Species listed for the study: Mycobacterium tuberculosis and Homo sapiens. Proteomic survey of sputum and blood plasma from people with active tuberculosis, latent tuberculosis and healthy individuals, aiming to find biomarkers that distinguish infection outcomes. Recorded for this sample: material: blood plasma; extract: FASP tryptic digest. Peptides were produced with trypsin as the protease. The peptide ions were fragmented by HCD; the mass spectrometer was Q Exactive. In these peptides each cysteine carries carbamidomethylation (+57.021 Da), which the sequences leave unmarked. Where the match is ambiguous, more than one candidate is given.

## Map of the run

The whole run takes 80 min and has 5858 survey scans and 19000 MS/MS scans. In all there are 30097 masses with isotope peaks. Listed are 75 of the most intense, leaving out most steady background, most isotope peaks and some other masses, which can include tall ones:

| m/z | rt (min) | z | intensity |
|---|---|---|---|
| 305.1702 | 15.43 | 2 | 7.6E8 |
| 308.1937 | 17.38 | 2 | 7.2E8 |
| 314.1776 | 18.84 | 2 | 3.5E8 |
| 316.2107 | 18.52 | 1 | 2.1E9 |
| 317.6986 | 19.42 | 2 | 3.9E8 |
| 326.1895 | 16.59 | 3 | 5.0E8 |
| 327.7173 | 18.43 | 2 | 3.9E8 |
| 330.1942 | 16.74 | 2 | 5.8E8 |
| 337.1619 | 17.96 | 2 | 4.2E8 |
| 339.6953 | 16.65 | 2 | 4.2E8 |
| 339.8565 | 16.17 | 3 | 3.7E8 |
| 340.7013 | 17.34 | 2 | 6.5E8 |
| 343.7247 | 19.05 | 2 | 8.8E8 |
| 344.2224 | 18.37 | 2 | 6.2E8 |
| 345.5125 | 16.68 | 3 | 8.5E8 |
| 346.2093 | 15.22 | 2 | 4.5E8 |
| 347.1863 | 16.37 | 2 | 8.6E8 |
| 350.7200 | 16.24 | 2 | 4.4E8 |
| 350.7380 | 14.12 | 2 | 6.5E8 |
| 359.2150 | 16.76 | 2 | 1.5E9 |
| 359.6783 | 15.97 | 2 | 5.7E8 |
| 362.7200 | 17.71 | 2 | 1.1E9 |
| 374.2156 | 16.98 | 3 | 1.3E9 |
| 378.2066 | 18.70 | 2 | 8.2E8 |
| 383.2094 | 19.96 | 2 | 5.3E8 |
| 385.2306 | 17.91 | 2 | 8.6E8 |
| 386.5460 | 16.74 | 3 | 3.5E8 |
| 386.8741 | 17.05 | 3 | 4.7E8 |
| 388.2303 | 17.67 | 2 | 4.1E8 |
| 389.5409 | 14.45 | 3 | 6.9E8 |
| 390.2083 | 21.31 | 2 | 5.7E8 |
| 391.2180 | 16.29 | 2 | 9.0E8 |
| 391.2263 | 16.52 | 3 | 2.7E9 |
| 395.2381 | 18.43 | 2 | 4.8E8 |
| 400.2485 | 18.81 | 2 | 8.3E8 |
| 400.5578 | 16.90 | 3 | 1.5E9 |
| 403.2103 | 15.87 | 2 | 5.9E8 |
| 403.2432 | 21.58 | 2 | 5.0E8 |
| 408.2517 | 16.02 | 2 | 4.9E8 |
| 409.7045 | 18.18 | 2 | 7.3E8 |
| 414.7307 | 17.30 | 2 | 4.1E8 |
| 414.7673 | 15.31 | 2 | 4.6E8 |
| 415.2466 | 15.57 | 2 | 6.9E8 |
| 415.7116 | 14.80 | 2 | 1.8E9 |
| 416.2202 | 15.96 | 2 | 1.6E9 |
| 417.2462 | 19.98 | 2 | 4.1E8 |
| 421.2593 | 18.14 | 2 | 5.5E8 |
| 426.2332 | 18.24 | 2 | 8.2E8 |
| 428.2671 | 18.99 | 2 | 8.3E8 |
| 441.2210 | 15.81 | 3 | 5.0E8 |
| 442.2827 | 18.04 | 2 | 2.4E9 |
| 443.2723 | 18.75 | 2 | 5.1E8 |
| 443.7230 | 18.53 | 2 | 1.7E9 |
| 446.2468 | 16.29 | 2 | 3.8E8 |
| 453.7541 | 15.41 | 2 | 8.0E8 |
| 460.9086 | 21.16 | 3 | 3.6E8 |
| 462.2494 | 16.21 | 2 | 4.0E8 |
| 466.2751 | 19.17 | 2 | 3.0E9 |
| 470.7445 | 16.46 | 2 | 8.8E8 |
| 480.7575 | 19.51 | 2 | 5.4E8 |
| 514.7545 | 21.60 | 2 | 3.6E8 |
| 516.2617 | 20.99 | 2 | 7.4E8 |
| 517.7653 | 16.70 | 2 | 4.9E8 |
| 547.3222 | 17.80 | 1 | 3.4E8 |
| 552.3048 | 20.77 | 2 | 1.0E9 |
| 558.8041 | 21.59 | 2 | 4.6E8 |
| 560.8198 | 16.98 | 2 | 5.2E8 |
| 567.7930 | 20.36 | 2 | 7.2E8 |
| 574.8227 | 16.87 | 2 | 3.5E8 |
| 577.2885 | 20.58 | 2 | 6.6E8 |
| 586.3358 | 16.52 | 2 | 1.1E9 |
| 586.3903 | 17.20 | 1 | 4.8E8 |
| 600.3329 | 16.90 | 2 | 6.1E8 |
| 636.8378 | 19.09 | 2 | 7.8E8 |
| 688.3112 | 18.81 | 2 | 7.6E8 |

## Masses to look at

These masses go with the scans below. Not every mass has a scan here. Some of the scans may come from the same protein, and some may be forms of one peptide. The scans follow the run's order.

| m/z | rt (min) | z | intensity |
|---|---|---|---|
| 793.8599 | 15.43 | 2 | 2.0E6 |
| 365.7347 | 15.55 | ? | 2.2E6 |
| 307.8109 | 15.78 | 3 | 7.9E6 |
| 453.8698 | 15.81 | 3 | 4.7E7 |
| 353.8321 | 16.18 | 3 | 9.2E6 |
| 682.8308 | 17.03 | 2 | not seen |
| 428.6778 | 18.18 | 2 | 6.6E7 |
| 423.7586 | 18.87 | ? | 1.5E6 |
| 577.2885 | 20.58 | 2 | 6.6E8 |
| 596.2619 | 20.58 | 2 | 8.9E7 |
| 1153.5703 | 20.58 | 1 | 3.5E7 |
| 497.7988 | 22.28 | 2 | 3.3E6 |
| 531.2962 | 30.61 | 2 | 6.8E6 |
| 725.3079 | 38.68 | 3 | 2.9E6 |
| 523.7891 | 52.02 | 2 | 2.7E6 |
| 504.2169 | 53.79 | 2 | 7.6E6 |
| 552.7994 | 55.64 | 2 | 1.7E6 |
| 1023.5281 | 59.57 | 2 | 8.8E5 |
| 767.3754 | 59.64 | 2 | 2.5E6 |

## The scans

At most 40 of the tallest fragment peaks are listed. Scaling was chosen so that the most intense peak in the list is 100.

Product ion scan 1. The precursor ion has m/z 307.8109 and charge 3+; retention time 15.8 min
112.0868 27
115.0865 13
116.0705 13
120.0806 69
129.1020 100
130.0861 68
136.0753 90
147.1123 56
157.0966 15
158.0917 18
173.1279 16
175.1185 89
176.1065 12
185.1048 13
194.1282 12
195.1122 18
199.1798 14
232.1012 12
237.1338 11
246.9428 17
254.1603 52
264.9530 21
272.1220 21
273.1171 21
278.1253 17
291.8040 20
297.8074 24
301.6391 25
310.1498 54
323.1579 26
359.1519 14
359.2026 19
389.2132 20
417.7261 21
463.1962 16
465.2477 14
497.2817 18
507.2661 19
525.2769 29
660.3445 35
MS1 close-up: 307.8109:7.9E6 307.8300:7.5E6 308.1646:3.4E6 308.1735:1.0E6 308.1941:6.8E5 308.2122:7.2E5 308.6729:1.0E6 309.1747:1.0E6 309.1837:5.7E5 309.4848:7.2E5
Suggested sequence: no reliable match

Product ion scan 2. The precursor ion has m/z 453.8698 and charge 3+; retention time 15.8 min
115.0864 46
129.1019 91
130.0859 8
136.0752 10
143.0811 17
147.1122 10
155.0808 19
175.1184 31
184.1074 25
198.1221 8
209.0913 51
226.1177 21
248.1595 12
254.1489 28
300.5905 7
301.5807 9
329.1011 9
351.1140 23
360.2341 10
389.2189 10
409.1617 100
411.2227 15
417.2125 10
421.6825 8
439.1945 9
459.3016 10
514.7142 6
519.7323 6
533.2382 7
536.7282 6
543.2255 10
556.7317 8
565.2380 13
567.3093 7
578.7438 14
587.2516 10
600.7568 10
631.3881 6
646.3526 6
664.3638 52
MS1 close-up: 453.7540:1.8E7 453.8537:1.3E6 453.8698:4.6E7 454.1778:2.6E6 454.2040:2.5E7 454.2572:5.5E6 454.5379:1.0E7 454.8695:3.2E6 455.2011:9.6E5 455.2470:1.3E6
Suggested sequence: AATGECTATVGKR, carrying a calcium ion in place of two protons (+37.947 Da) at an undetermined site, tentative
Protein: Kininogen-1 (KNG1, P01042), if the peptide is right
Peak identities:
| m/z | ion |
|---|---|
| 175.1184 | y1 |
| 360.2341 | y3 |
| 459.3016 | y4 |
| 631.3881 | y6 |
| 143.0811 | b2 |
| 600.7568 | y11-NH3 2+ |
| 226.1177 | b3-H2O |
| 115.0864 | a2 |

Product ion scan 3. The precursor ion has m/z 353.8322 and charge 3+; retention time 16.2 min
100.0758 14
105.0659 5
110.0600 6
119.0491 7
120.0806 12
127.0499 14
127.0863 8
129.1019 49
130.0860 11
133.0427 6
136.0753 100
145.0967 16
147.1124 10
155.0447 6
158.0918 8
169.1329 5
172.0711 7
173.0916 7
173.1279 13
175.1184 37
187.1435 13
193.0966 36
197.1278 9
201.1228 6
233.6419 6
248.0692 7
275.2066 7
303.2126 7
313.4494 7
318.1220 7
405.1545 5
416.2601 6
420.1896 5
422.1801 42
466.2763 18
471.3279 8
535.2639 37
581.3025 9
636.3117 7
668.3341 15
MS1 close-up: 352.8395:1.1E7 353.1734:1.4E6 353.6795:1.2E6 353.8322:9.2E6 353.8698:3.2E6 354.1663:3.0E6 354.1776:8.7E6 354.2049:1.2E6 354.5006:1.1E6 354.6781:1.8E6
Suggested sequence: GYGNSDYKR, firm
Protein: Complement C5 (C5, P01031)
Peak identities:
| m/z | ion |
|---|---|
| 175.1184 | y1 |
| 303.2126 | y2 |
| 466.2763 | y3 |
| 233.6419 | y3 2+ |
| 581.3025 | y4 |
| 668.3341 | y5 |
| 158.0918 | y1-NH3 |
| 193.0966 | a2 |
| 136.0753 | imm Y |

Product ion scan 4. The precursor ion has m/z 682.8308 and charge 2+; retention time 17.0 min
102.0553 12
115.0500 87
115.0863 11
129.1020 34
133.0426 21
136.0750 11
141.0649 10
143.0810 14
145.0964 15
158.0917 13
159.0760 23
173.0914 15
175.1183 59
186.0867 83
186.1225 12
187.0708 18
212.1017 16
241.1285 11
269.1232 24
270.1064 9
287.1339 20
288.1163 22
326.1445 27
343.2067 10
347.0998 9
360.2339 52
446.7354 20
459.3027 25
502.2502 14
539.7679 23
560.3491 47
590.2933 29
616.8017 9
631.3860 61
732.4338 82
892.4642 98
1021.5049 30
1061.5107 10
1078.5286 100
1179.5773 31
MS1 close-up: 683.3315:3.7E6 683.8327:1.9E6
Suggested sequence: [Carbamyl]-AATGECTATVGKR, good
Protein: Kininogen-1 (KNG1, P01042)
Peak identities:
| m/z | ion |
|---|---|
| 175.1183 | y1 |
| 360.2339 | y3 |
| 459.3027 | y4 |
| 560.3491 | y5 |
| 631.3860 | y6 |
| 732.4338 | y7 |
| 892.4642 | y8 |
| 446.7354 | y8 2+ |
| 1021.5049 | y9 |
| 1078.5286 | y10 |
| 539.7679 | y10 2+ |
| 1179.5773 | y11 |
| 590.2933 | y11 2+ |
| 115.0500 | b1 |
| 186.0867 | b2 |
| 287.1339 | b3 |
| 343.2067 | y3-NH3 |
| 502.2502 | y9-H2O 2+ |
| 1061.5107 | y10-NH3 |
| 616.8017 | y12-H2O 2+ |
| 269.1232 | b3-H2O |
| 326.1445 | b4-H2O |
| 158.0917 | a2 |
| 141.0649 | internal TG-H2O |
| 145.0964 | internal AT-CO |
| 159.0760 | internal TG |
| 173.0914 | internal AT |
| 186.1225 | internal GK |
| 187.0708 | internal GE |
| 270.1064 | internal TGE-H2O |
| 288.1163 | internal TGE |
| 347.0998 | internal GEC |
| 102.0553 | imm E |
| 133.0426 | imm C(cam) |

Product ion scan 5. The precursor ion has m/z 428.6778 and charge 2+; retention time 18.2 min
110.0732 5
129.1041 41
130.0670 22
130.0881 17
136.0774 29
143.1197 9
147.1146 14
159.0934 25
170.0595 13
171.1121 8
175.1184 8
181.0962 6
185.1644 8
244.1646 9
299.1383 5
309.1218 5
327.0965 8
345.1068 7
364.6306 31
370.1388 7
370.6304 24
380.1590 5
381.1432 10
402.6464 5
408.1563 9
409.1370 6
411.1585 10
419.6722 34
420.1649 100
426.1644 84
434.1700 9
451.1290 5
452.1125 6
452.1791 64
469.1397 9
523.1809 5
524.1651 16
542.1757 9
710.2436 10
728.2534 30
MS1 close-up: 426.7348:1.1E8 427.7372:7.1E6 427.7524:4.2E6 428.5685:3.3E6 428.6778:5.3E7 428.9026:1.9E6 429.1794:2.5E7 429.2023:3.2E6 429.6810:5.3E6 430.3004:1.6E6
Suggested sequence: VAAEDWK, carrying a calcium ion in place of two protons (+37.947 Da) at an undetermined site, good
Protein: Immunoglobulin alpha-2 heavy chain (P0DOX2) (or a close relative)
Peak identities:
| m/z | ion |
|---|---|
| 147.1146 | y1 |
| 171.1121 | b2 |
| 409.1370 | b4 |
| 524.1651 | b5 |
| 710.2436 | b6 |
| 130.0881 | y1-NH3 |
| 370.1388 | y6-H2O 2+ |
| 370.6304 | y6-NH3 2+ |
| 143.1197 | a2 |
| 381.1432 | a4 |
| 419.6722 | p-H2O 2+ |
| 420.1649 | p-NH3 2+ |
| 159.0934 | imm W |

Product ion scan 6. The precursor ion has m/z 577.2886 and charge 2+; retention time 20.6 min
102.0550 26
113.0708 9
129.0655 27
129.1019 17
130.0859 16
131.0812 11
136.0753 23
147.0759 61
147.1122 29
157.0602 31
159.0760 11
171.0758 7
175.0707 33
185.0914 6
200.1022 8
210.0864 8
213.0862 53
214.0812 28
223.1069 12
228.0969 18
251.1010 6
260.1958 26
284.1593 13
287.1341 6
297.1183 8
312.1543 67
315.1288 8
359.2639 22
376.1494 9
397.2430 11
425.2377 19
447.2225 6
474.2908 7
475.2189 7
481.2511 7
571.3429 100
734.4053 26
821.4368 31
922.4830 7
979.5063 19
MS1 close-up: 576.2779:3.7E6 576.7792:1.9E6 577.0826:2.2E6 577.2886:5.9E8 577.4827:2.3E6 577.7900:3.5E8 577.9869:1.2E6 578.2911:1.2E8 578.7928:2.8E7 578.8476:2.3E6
Suggested sequence: SSGTSYPDVLK, firm
Protein: Serine protease 1 (PRSS1, P00760, Bos taurus), a common contaminant
Peak identities:
| m/z | ion |
|---|---|
| 147.1122 | y1 |
| 260.1958 | y2 |
| 359.2639 | y3 |
| 474.2908 | y4 |
| 571.3429 | y5 |
| 734.4053 | y6 |
| 821.4368 | y7 |
| 922.4830 | y8 |
| 979.5063 | y9 |
| 175.0707 | b2 |
| 129.1019 | y1-H2O |
| 130.0859 | y1-NH3 |
| 481.2511 | y9-H2O 2+ |
| 157.0602 | b2-H2O |
| 214.0812 | b3-H2O |
| 315.1288 | b4-H2O |
| 147.0759 | a2 |
| 131.0812 | internal GT-CO |
| 159.0760 | internal GT |
| 185.0914 | internal PD-CO |
| 213.0862 | internal PD |
| 223.1069 | internal SY-CO |
| 251.1010 | internal SY |
| 312.1543 | internal PDV |
| 376.1494 | internal YPD |
| 425.2377 | internal PDVL |
| 475.2189 | internal YPDV |
| 136.0753 | imm Y |

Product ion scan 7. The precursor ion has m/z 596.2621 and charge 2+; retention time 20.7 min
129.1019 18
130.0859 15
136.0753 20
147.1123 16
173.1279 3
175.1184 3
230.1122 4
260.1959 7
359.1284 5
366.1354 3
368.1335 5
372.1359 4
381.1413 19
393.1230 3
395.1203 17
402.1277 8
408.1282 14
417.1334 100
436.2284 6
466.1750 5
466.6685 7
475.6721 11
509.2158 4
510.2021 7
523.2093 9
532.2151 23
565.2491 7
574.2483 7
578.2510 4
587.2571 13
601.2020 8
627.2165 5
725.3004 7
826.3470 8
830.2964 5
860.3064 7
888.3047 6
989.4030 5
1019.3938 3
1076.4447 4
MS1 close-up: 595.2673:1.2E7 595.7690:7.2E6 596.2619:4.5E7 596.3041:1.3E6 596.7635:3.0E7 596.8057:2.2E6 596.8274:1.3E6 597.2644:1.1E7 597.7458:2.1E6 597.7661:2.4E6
Suggested sequence: SSGTSYPDVLK with a calcium ion in place of two protons (+37.947 Da); the site is not settled, tentative
Protein: Serine protease 1 (PRSS1, P00760, Bos taurus), a common contaminant, if the peptide is right
Peak identities:
| m/z | ion |
|---|---|
| 147.1123 | y1 |
| 260.1959 | y2 |
| 129.1019 | y1-H2O |
| 130.0859 | y1-NH3 |
| 587.2571 | p-H2O 2+ |
| 136.0753 | imm Y |

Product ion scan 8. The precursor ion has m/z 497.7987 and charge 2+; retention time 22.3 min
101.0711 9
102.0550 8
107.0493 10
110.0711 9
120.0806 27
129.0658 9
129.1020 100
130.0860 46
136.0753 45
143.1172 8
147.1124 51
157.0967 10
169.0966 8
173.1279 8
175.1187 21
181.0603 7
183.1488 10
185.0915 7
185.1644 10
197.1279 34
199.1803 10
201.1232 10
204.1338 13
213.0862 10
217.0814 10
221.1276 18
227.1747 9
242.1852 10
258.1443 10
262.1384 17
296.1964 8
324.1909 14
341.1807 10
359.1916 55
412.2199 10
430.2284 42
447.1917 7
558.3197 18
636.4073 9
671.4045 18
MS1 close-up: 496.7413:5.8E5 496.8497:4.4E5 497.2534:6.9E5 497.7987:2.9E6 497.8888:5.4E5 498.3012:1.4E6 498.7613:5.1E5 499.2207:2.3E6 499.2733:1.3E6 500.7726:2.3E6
Suggested sequence: [Gln->pyro-Glu]-QLVLKAPDK, firm
Protein: Alpha-1-antichymotrypsin (SERPINA3, P01011)
Peak identities:
| m/z | ion |
|---|---|
| 147.1124 | y1 |
| 262.1384 | y2 |
| 359.1916 | y3 |
| 430.2284 | y4 |
| 558.3197 | y5 |
| 671.4045 | y6 |
| 324.1909 | b3 |
| 636.4073 | b6 |
| 129.1020 | y1-H2O |
| 130.0860 | y1-NH3 |
| 341.1807 | y3-H2O |
| 412.2199 | y4-H2O |
| 197.1279 | a2 |
| 296.1964 | a3 |
| 169.0966 | internal AP |
| 185.0915 | internal PD-CO |
| 213.0862 | internal PD |
| 242.1852 | internal LK |
| 101.0711 | imm Q |

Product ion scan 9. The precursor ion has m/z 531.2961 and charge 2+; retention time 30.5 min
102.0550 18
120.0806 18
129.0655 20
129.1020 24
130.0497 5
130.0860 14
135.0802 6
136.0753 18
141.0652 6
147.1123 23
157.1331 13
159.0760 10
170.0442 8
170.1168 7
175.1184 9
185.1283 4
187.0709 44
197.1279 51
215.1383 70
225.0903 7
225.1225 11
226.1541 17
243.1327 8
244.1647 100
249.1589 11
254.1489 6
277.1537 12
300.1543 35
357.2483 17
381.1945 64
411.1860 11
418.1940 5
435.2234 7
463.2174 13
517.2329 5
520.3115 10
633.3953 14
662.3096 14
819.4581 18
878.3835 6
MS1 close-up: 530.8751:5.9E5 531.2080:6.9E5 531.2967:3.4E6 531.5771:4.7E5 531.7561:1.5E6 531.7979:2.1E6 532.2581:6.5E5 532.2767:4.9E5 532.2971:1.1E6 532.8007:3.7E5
Suggested sequence: EIGELYLPK, firm
Protein: Alpha-1-antichymotrypsin (SERPINA3, P01011)
Peak identities:
| m/z | ion |
|---|---|
| 147.1123 | y1 |
| 244.1647 | y2 |
| 357.2483 | y3 |
| 520.3115 | y4 |
| 633.3953 | y5 |
| 819.4581 | y7 |
| 243.1327 | b2 |
| 300.1543 | b3 |
| 129.1020 | y1-H2O |
| 130.0860 | y1-NH3 |
| 226.1541 | y2-H2O |
| 225.1225 | b2-H2O |
| 411.1860 | b4-H2O |
| 102.0550 | a1 |
| 215.1383 | a2 |
| 159.0760 | internal GE-CO |
| 187.0709 | internal GE |
| 249.1589 | internal LY-CO |
| 277.1537 | internal LY |
| 463.2174 | internal GELY |
| 136.0753 | imm Y |

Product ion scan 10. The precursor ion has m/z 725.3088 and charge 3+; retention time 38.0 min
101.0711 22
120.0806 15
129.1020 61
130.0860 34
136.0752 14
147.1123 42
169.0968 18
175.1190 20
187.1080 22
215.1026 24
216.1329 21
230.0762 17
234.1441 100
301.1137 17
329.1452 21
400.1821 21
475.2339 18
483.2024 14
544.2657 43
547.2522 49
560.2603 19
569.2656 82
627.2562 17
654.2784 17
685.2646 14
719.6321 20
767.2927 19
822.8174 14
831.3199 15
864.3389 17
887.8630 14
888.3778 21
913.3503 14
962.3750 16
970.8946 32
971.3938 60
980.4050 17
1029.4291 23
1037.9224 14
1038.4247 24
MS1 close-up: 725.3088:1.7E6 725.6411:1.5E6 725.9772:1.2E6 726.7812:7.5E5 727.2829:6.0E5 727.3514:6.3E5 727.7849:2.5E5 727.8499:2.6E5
Suggested sequence: VDNALQSGNSQESVTEQDSK with a calcium ion in place of two protons (+37.947 Da) (unlocalised), tentative
Protein: Immunoglobulin kappa light chain (P0DOX7) (or a close relative), if the peptide is right
Peak identities:
| m/z | ion |
|---|---|
| 147.1123 | y1 |
| 234.1441 | y2 |
| 767.2927 | y14 2+ |
| 831.3199 | y15 2+ |
| 887.8630 | y16 2+ |
| 980.4050 | y18 2+ |
| 1037.9224 | y19 2+ |
| 215.1026 | b2 |
| 329.1452 | b3 |
| 400.1821 | b4 |
| 129.1020 | y1-H2O |
| 130.0860 | y1-NH3 |
| 216.1329 | y2-H2O |
| 822.8174 | y15-NH3 2+ |
| 971.3938 | y18-H2O 2+ |
| 1029.4291 | y19-NH3 2+ |
| 187.1080 | a2 |
| 719.6321 | p-NH3 3+ |
| 230.0762 | internal DN |
| 301.1137 | internal DNA |
| 101.0711 | imm Q |
| 1038.4247 | y19 2+ 13C |

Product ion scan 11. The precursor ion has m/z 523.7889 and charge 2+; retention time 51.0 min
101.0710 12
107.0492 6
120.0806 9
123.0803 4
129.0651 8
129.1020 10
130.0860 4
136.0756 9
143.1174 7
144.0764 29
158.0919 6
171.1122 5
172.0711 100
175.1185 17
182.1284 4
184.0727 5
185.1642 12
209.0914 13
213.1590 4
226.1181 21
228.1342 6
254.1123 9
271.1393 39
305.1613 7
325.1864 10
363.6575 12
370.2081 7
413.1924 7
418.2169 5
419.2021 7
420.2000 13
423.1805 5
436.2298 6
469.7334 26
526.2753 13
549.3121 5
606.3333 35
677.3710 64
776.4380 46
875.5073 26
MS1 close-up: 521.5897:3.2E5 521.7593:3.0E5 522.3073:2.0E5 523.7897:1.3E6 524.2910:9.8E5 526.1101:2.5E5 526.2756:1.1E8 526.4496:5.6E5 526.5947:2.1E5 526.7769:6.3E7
Suggested sequence: [Carbamyl]-QVVAGLNFR, good
Protein: Kininogen-1 (KNG1, P01042)
Peak identities:
| m/z | ion |
|---|---|
| 175.1185 | y1 |
| 436.2298 | y3 |
| 549.3121 | y4 |
| 606.3333 | y5 |
| 677.3710 | y6 |
| 776.4380 | y7 |
| 875.5073 | y8 |
| 172.0711 | b1 |
| 271.1393 | b2 |
| 370.2081 | b3 |
| 158.0919 | y1-NH3 |
| 305.1613 | y2-NH3 |
| 418.2169 | y3-H2O |
| 419.2021 | y3-NH3 |
| 254.1123 | b2-NH3 |
| 144.0764 | a1 |
| 129.0651 | internal AG |
| 143.1174 | internal VA-CO |
| 171.1122 | internal VA |
| 228.1342 | internal LN |
| 101.0710 | imm Q |
| 120.0806 | imm F |

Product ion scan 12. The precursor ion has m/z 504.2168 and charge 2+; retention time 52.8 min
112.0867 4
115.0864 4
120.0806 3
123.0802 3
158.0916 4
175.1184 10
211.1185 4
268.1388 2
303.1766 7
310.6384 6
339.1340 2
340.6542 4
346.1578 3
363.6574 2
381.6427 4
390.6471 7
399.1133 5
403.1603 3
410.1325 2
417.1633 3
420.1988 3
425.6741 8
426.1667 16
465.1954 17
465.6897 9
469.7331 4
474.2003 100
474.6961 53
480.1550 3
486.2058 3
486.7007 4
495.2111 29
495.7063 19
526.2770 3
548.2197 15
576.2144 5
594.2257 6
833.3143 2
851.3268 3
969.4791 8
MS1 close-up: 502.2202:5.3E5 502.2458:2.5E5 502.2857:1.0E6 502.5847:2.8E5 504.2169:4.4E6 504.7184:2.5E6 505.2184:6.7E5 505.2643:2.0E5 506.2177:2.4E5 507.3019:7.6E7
Suggested sequence: unknown

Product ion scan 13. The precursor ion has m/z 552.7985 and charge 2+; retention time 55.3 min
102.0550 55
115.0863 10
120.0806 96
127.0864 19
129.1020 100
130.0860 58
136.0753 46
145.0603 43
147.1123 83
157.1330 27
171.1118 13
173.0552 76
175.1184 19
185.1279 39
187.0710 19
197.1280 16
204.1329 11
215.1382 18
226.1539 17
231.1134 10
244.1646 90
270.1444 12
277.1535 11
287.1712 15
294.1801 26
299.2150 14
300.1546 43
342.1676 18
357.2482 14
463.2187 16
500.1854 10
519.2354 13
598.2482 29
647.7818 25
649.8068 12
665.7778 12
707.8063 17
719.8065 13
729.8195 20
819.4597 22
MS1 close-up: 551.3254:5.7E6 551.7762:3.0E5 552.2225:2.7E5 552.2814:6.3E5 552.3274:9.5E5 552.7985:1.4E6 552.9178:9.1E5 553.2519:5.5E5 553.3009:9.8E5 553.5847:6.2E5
Against scan 9, the neutral mass is about 43.00 Da heavier. Recurring here: scan 9's y1, y2, y3 and y7.
Suggested sequence: [Carbamyl]-EIGELYLPK, good
Protein: Alpha-1-antichymotrypsin (SERPINA3, P01011)
Peak identities:
| m/z | ion |
|---|---|
| 147.1123 | y1 |
| 244.1646 | y2 |
| 357.2482 | y3 |
| 819.4597 | y7 |
| 173.0552 | b1 |
| 129.1020 | y1-H2O |
| 130.0860 | y1-NH3 |
| 226.1539 | y2-H2O |
| 145.0603 | a1 |
| 300.1546 | internal IGE |
| 463.2187 | internal GELY |
| 102.0550 | imm E |
| 136.0753 | imm Y |

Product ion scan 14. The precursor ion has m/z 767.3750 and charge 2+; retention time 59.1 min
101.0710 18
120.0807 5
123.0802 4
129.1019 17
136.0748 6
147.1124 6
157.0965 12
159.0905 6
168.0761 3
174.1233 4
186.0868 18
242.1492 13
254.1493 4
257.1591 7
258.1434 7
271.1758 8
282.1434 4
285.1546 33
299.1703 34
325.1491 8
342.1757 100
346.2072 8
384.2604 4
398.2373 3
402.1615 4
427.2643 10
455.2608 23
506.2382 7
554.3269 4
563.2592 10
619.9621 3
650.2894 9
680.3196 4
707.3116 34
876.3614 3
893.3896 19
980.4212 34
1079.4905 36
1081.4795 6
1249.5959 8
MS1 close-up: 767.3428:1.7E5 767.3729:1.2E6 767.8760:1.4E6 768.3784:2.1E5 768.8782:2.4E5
Suggested sequence: [Carbamyl]-LQGIVSWGSGCAQK, good
Protein: Serine protease 1 (PRSS1, P00760, Bos taurus), a common contaminant
Peak identities:
| m/z | ion |
|---|---|
| 147.1124 | y1 |
| 346.2072 | y3 |
| 506.2382 | y4 |
| 563.2592 | y5 |
| 650.2894 | y6 |
| 707.3116 | y7 |
| 893.3896 | y8 |
| 980.4212 | y9 |
| 1079.4905 | y10 |
| 1249.5959 | y12 |
| 157.0965 | b1 |
| 285.1546 | b2 |
| 342.1757 | b3 |
| 455.2608 | b4 |
| 554.3269 | b5 |
| 258.1434 | y2-NH3 |
| 876.3614 | y8-NH3 |
| 680.3196 | y13-H2O 2+ |
| 325.1491 | b3-NH3 |
| 129.1019 | a1 |
| 257.1591 | a2 |
| 427.2643 | a4 |
| 186.0868 | internal QG |
| 299.1703 | internal QGI |
| 398.2373 | internal QGIV |
| 101.0710 | imm Q |
| 159.0905 | imm W |

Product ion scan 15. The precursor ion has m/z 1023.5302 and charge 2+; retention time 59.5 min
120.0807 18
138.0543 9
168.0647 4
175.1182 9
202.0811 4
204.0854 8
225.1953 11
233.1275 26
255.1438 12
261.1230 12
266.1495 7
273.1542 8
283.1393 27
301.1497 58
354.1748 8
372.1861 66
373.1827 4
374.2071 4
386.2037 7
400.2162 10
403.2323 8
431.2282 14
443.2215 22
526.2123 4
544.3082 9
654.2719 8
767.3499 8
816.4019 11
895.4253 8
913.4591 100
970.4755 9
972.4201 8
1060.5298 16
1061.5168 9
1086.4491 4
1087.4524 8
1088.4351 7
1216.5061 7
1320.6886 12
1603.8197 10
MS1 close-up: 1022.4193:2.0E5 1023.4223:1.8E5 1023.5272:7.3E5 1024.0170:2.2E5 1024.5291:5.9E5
Suggested sequence: [Carbamyl]-GTVAAPSVFIFPPSDEQLK, tentative
Protein: Immunoglobulin kappa light chain (P0DOX7), if the peptide is right
Peak identities:
| m/z | ion |
|---|---|
| 816.4019 | y7 |
| 913.4591 | y8 |
| 1060.5298 | y9 |
| 1320.6886 | y11 |
| 1603.8197 | y14 |
| 202.0811 | b2 |
| 301.1497 | b3 |
| 372.1861 | b4 |
| 443.2215 | b5 |
| 283.1393 | b3-H2O |
| 354.1748 | b4-H2O |
| 273.1542 | a3 |
| 431.2282 | internal PSVF |
| 526.2123 | internal PPSDE |
| 544.3082 | internal PSVFI |
| 654.2719 | internal PPSDEQ |
| 120.0807 | imm F |

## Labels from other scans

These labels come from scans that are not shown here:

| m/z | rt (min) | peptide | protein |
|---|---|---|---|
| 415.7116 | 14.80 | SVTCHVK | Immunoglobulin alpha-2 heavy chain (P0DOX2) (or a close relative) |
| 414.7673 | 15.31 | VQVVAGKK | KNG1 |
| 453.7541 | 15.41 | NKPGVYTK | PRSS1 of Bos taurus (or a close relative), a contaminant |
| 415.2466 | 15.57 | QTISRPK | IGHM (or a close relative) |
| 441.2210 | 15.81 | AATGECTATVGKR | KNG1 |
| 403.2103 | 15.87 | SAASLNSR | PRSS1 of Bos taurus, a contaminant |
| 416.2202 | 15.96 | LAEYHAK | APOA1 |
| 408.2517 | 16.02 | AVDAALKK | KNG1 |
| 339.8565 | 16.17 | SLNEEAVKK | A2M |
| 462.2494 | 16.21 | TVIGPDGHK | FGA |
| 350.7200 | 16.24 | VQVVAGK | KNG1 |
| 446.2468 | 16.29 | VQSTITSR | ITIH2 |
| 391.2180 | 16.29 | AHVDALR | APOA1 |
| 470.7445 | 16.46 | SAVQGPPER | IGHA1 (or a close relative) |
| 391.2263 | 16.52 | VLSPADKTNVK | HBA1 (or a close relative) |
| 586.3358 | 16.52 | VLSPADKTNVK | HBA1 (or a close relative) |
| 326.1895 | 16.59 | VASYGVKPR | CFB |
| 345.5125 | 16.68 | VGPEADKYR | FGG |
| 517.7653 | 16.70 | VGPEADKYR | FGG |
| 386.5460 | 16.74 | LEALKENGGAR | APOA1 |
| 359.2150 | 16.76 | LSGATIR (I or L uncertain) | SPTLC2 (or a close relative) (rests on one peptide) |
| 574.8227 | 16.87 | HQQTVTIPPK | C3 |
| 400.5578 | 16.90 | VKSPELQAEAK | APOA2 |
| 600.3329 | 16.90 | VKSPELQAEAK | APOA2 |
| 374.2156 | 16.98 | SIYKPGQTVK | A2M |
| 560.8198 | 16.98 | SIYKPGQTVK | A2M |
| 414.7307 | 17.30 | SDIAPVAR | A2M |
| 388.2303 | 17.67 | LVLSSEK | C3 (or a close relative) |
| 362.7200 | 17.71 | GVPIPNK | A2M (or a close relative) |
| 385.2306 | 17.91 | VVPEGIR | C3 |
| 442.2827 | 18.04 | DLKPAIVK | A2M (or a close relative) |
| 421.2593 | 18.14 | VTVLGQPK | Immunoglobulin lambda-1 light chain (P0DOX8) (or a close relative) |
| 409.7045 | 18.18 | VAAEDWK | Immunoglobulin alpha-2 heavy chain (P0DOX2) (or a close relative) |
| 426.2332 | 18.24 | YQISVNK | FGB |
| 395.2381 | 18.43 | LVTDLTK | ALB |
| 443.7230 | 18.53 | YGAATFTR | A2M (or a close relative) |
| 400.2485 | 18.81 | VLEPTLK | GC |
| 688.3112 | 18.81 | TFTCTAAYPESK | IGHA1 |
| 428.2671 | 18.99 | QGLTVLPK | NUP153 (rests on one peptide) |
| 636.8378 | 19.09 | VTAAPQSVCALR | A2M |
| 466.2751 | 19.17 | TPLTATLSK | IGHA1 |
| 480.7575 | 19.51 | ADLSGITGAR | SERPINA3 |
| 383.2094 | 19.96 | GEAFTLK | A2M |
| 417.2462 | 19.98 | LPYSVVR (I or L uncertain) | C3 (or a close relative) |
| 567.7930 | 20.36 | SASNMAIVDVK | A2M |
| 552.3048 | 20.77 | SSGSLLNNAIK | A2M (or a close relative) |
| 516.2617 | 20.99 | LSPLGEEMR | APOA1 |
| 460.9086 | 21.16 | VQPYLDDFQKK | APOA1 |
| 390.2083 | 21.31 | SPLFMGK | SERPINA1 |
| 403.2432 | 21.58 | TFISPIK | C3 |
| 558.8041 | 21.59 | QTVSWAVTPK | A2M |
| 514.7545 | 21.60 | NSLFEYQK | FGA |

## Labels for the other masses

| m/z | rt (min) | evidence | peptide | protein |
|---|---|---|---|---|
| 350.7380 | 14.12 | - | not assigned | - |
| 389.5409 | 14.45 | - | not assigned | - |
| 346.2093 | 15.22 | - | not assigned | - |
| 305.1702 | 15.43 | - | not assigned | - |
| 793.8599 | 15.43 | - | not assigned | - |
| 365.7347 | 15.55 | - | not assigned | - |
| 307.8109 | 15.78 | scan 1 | not assigned | - |
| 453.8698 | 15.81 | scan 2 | AATGECTATVGKR plus a calcium ion in place of two protons (+37.947 Da), site not determined (only a guess) | KNG1, if the peptide is right |
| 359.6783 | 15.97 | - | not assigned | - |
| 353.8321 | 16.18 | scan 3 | GYGNSDYKR | C5 |
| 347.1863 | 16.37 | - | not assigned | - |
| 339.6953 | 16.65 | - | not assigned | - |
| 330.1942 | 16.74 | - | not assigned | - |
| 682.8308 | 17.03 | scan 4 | [Carbamyl]-AATGECTATVGKR | KNG1 |
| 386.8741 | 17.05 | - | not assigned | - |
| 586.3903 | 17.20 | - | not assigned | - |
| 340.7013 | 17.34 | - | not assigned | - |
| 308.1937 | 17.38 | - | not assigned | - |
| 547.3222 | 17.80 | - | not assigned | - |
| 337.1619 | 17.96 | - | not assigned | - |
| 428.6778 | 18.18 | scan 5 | VAAEDWK, carrying a calcium ion in place of two protons (+37.947 Da) at an undetermined site | Immunoglobulin alpha-2 heavy chain (P0DOX2) (or a close relative) |
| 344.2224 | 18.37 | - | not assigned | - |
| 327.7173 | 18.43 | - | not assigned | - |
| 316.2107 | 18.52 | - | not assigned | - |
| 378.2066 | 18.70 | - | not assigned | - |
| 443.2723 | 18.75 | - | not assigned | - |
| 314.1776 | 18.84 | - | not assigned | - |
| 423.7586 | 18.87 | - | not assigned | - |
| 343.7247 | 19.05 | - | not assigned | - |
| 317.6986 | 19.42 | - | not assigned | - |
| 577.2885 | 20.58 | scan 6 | SSGTSYPDVLK | PRSS1 of Bos taurus, a contaminant |
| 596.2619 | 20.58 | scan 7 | SSGTSYPDVLK with a calcium ion in place of two protons (+37.947 Da); the site is not settled (only a guess) | PRSS1 of Bos taurus, a contaminant, if the peptide is right |
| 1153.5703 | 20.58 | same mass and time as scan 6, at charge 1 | SSGTSYPDVLK | PRSS1 of Bos taurus, a contaminant |
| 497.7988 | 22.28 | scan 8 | [Gln->pyro-Glu]-QLVLKAPDK | SERPINA3 |
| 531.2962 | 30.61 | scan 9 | EIGELYLPK | SERPINA3 |
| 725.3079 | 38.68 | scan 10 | VDNALQSGNSQESVTEQDSK with a calcium ion in place of two protons (+37.947 Da) (unlocalised) (only a guess) | Immunoglobulin kappa light chain (P0DOX7) (or a close relative), if the peptide is right |
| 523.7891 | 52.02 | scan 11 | [Carbamyl]-QVVAGLNFR | KNG1 |
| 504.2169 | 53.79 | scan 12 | not assigned | - |
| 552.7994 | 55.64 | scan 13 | [Carbamyl]-EIGELYLPK | SERPINA3 |
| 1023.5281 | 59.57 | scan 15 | [Carbamyl]-GTVAAPSVFIFPPSDEQLK (only a guess) | Immunoglobulin kappa light chain (P0DOX7), if the peptide is right |
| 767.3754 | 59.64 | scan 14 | [Carbamyl]-LQGIVSWGSGCAQK | PRSS1 of Bos taurus, a contaminant |

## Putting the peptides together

- Scans 4 and 11: 2 peptides of Kininogen-1 (KNG1, P01042). These scans cover residues 102-114 and 188-196 of its 644 residues. Scan 2 may belong here too.
- Scans 6 and 14: 2 peptides of Serine protease 1 (PRSS1, P00760, Bos taurus), a common contaminant. These scans cover residues 149-159 and 210-223 of its 246 residues. Scan 7 may belong here too.
- Scans 8, 9 and 13: 2 peptides of Alpha-1-antichymotrypsin (SERPINA3, P01011). These scans cover residues 63-71 and 307-315 of its 423 residues.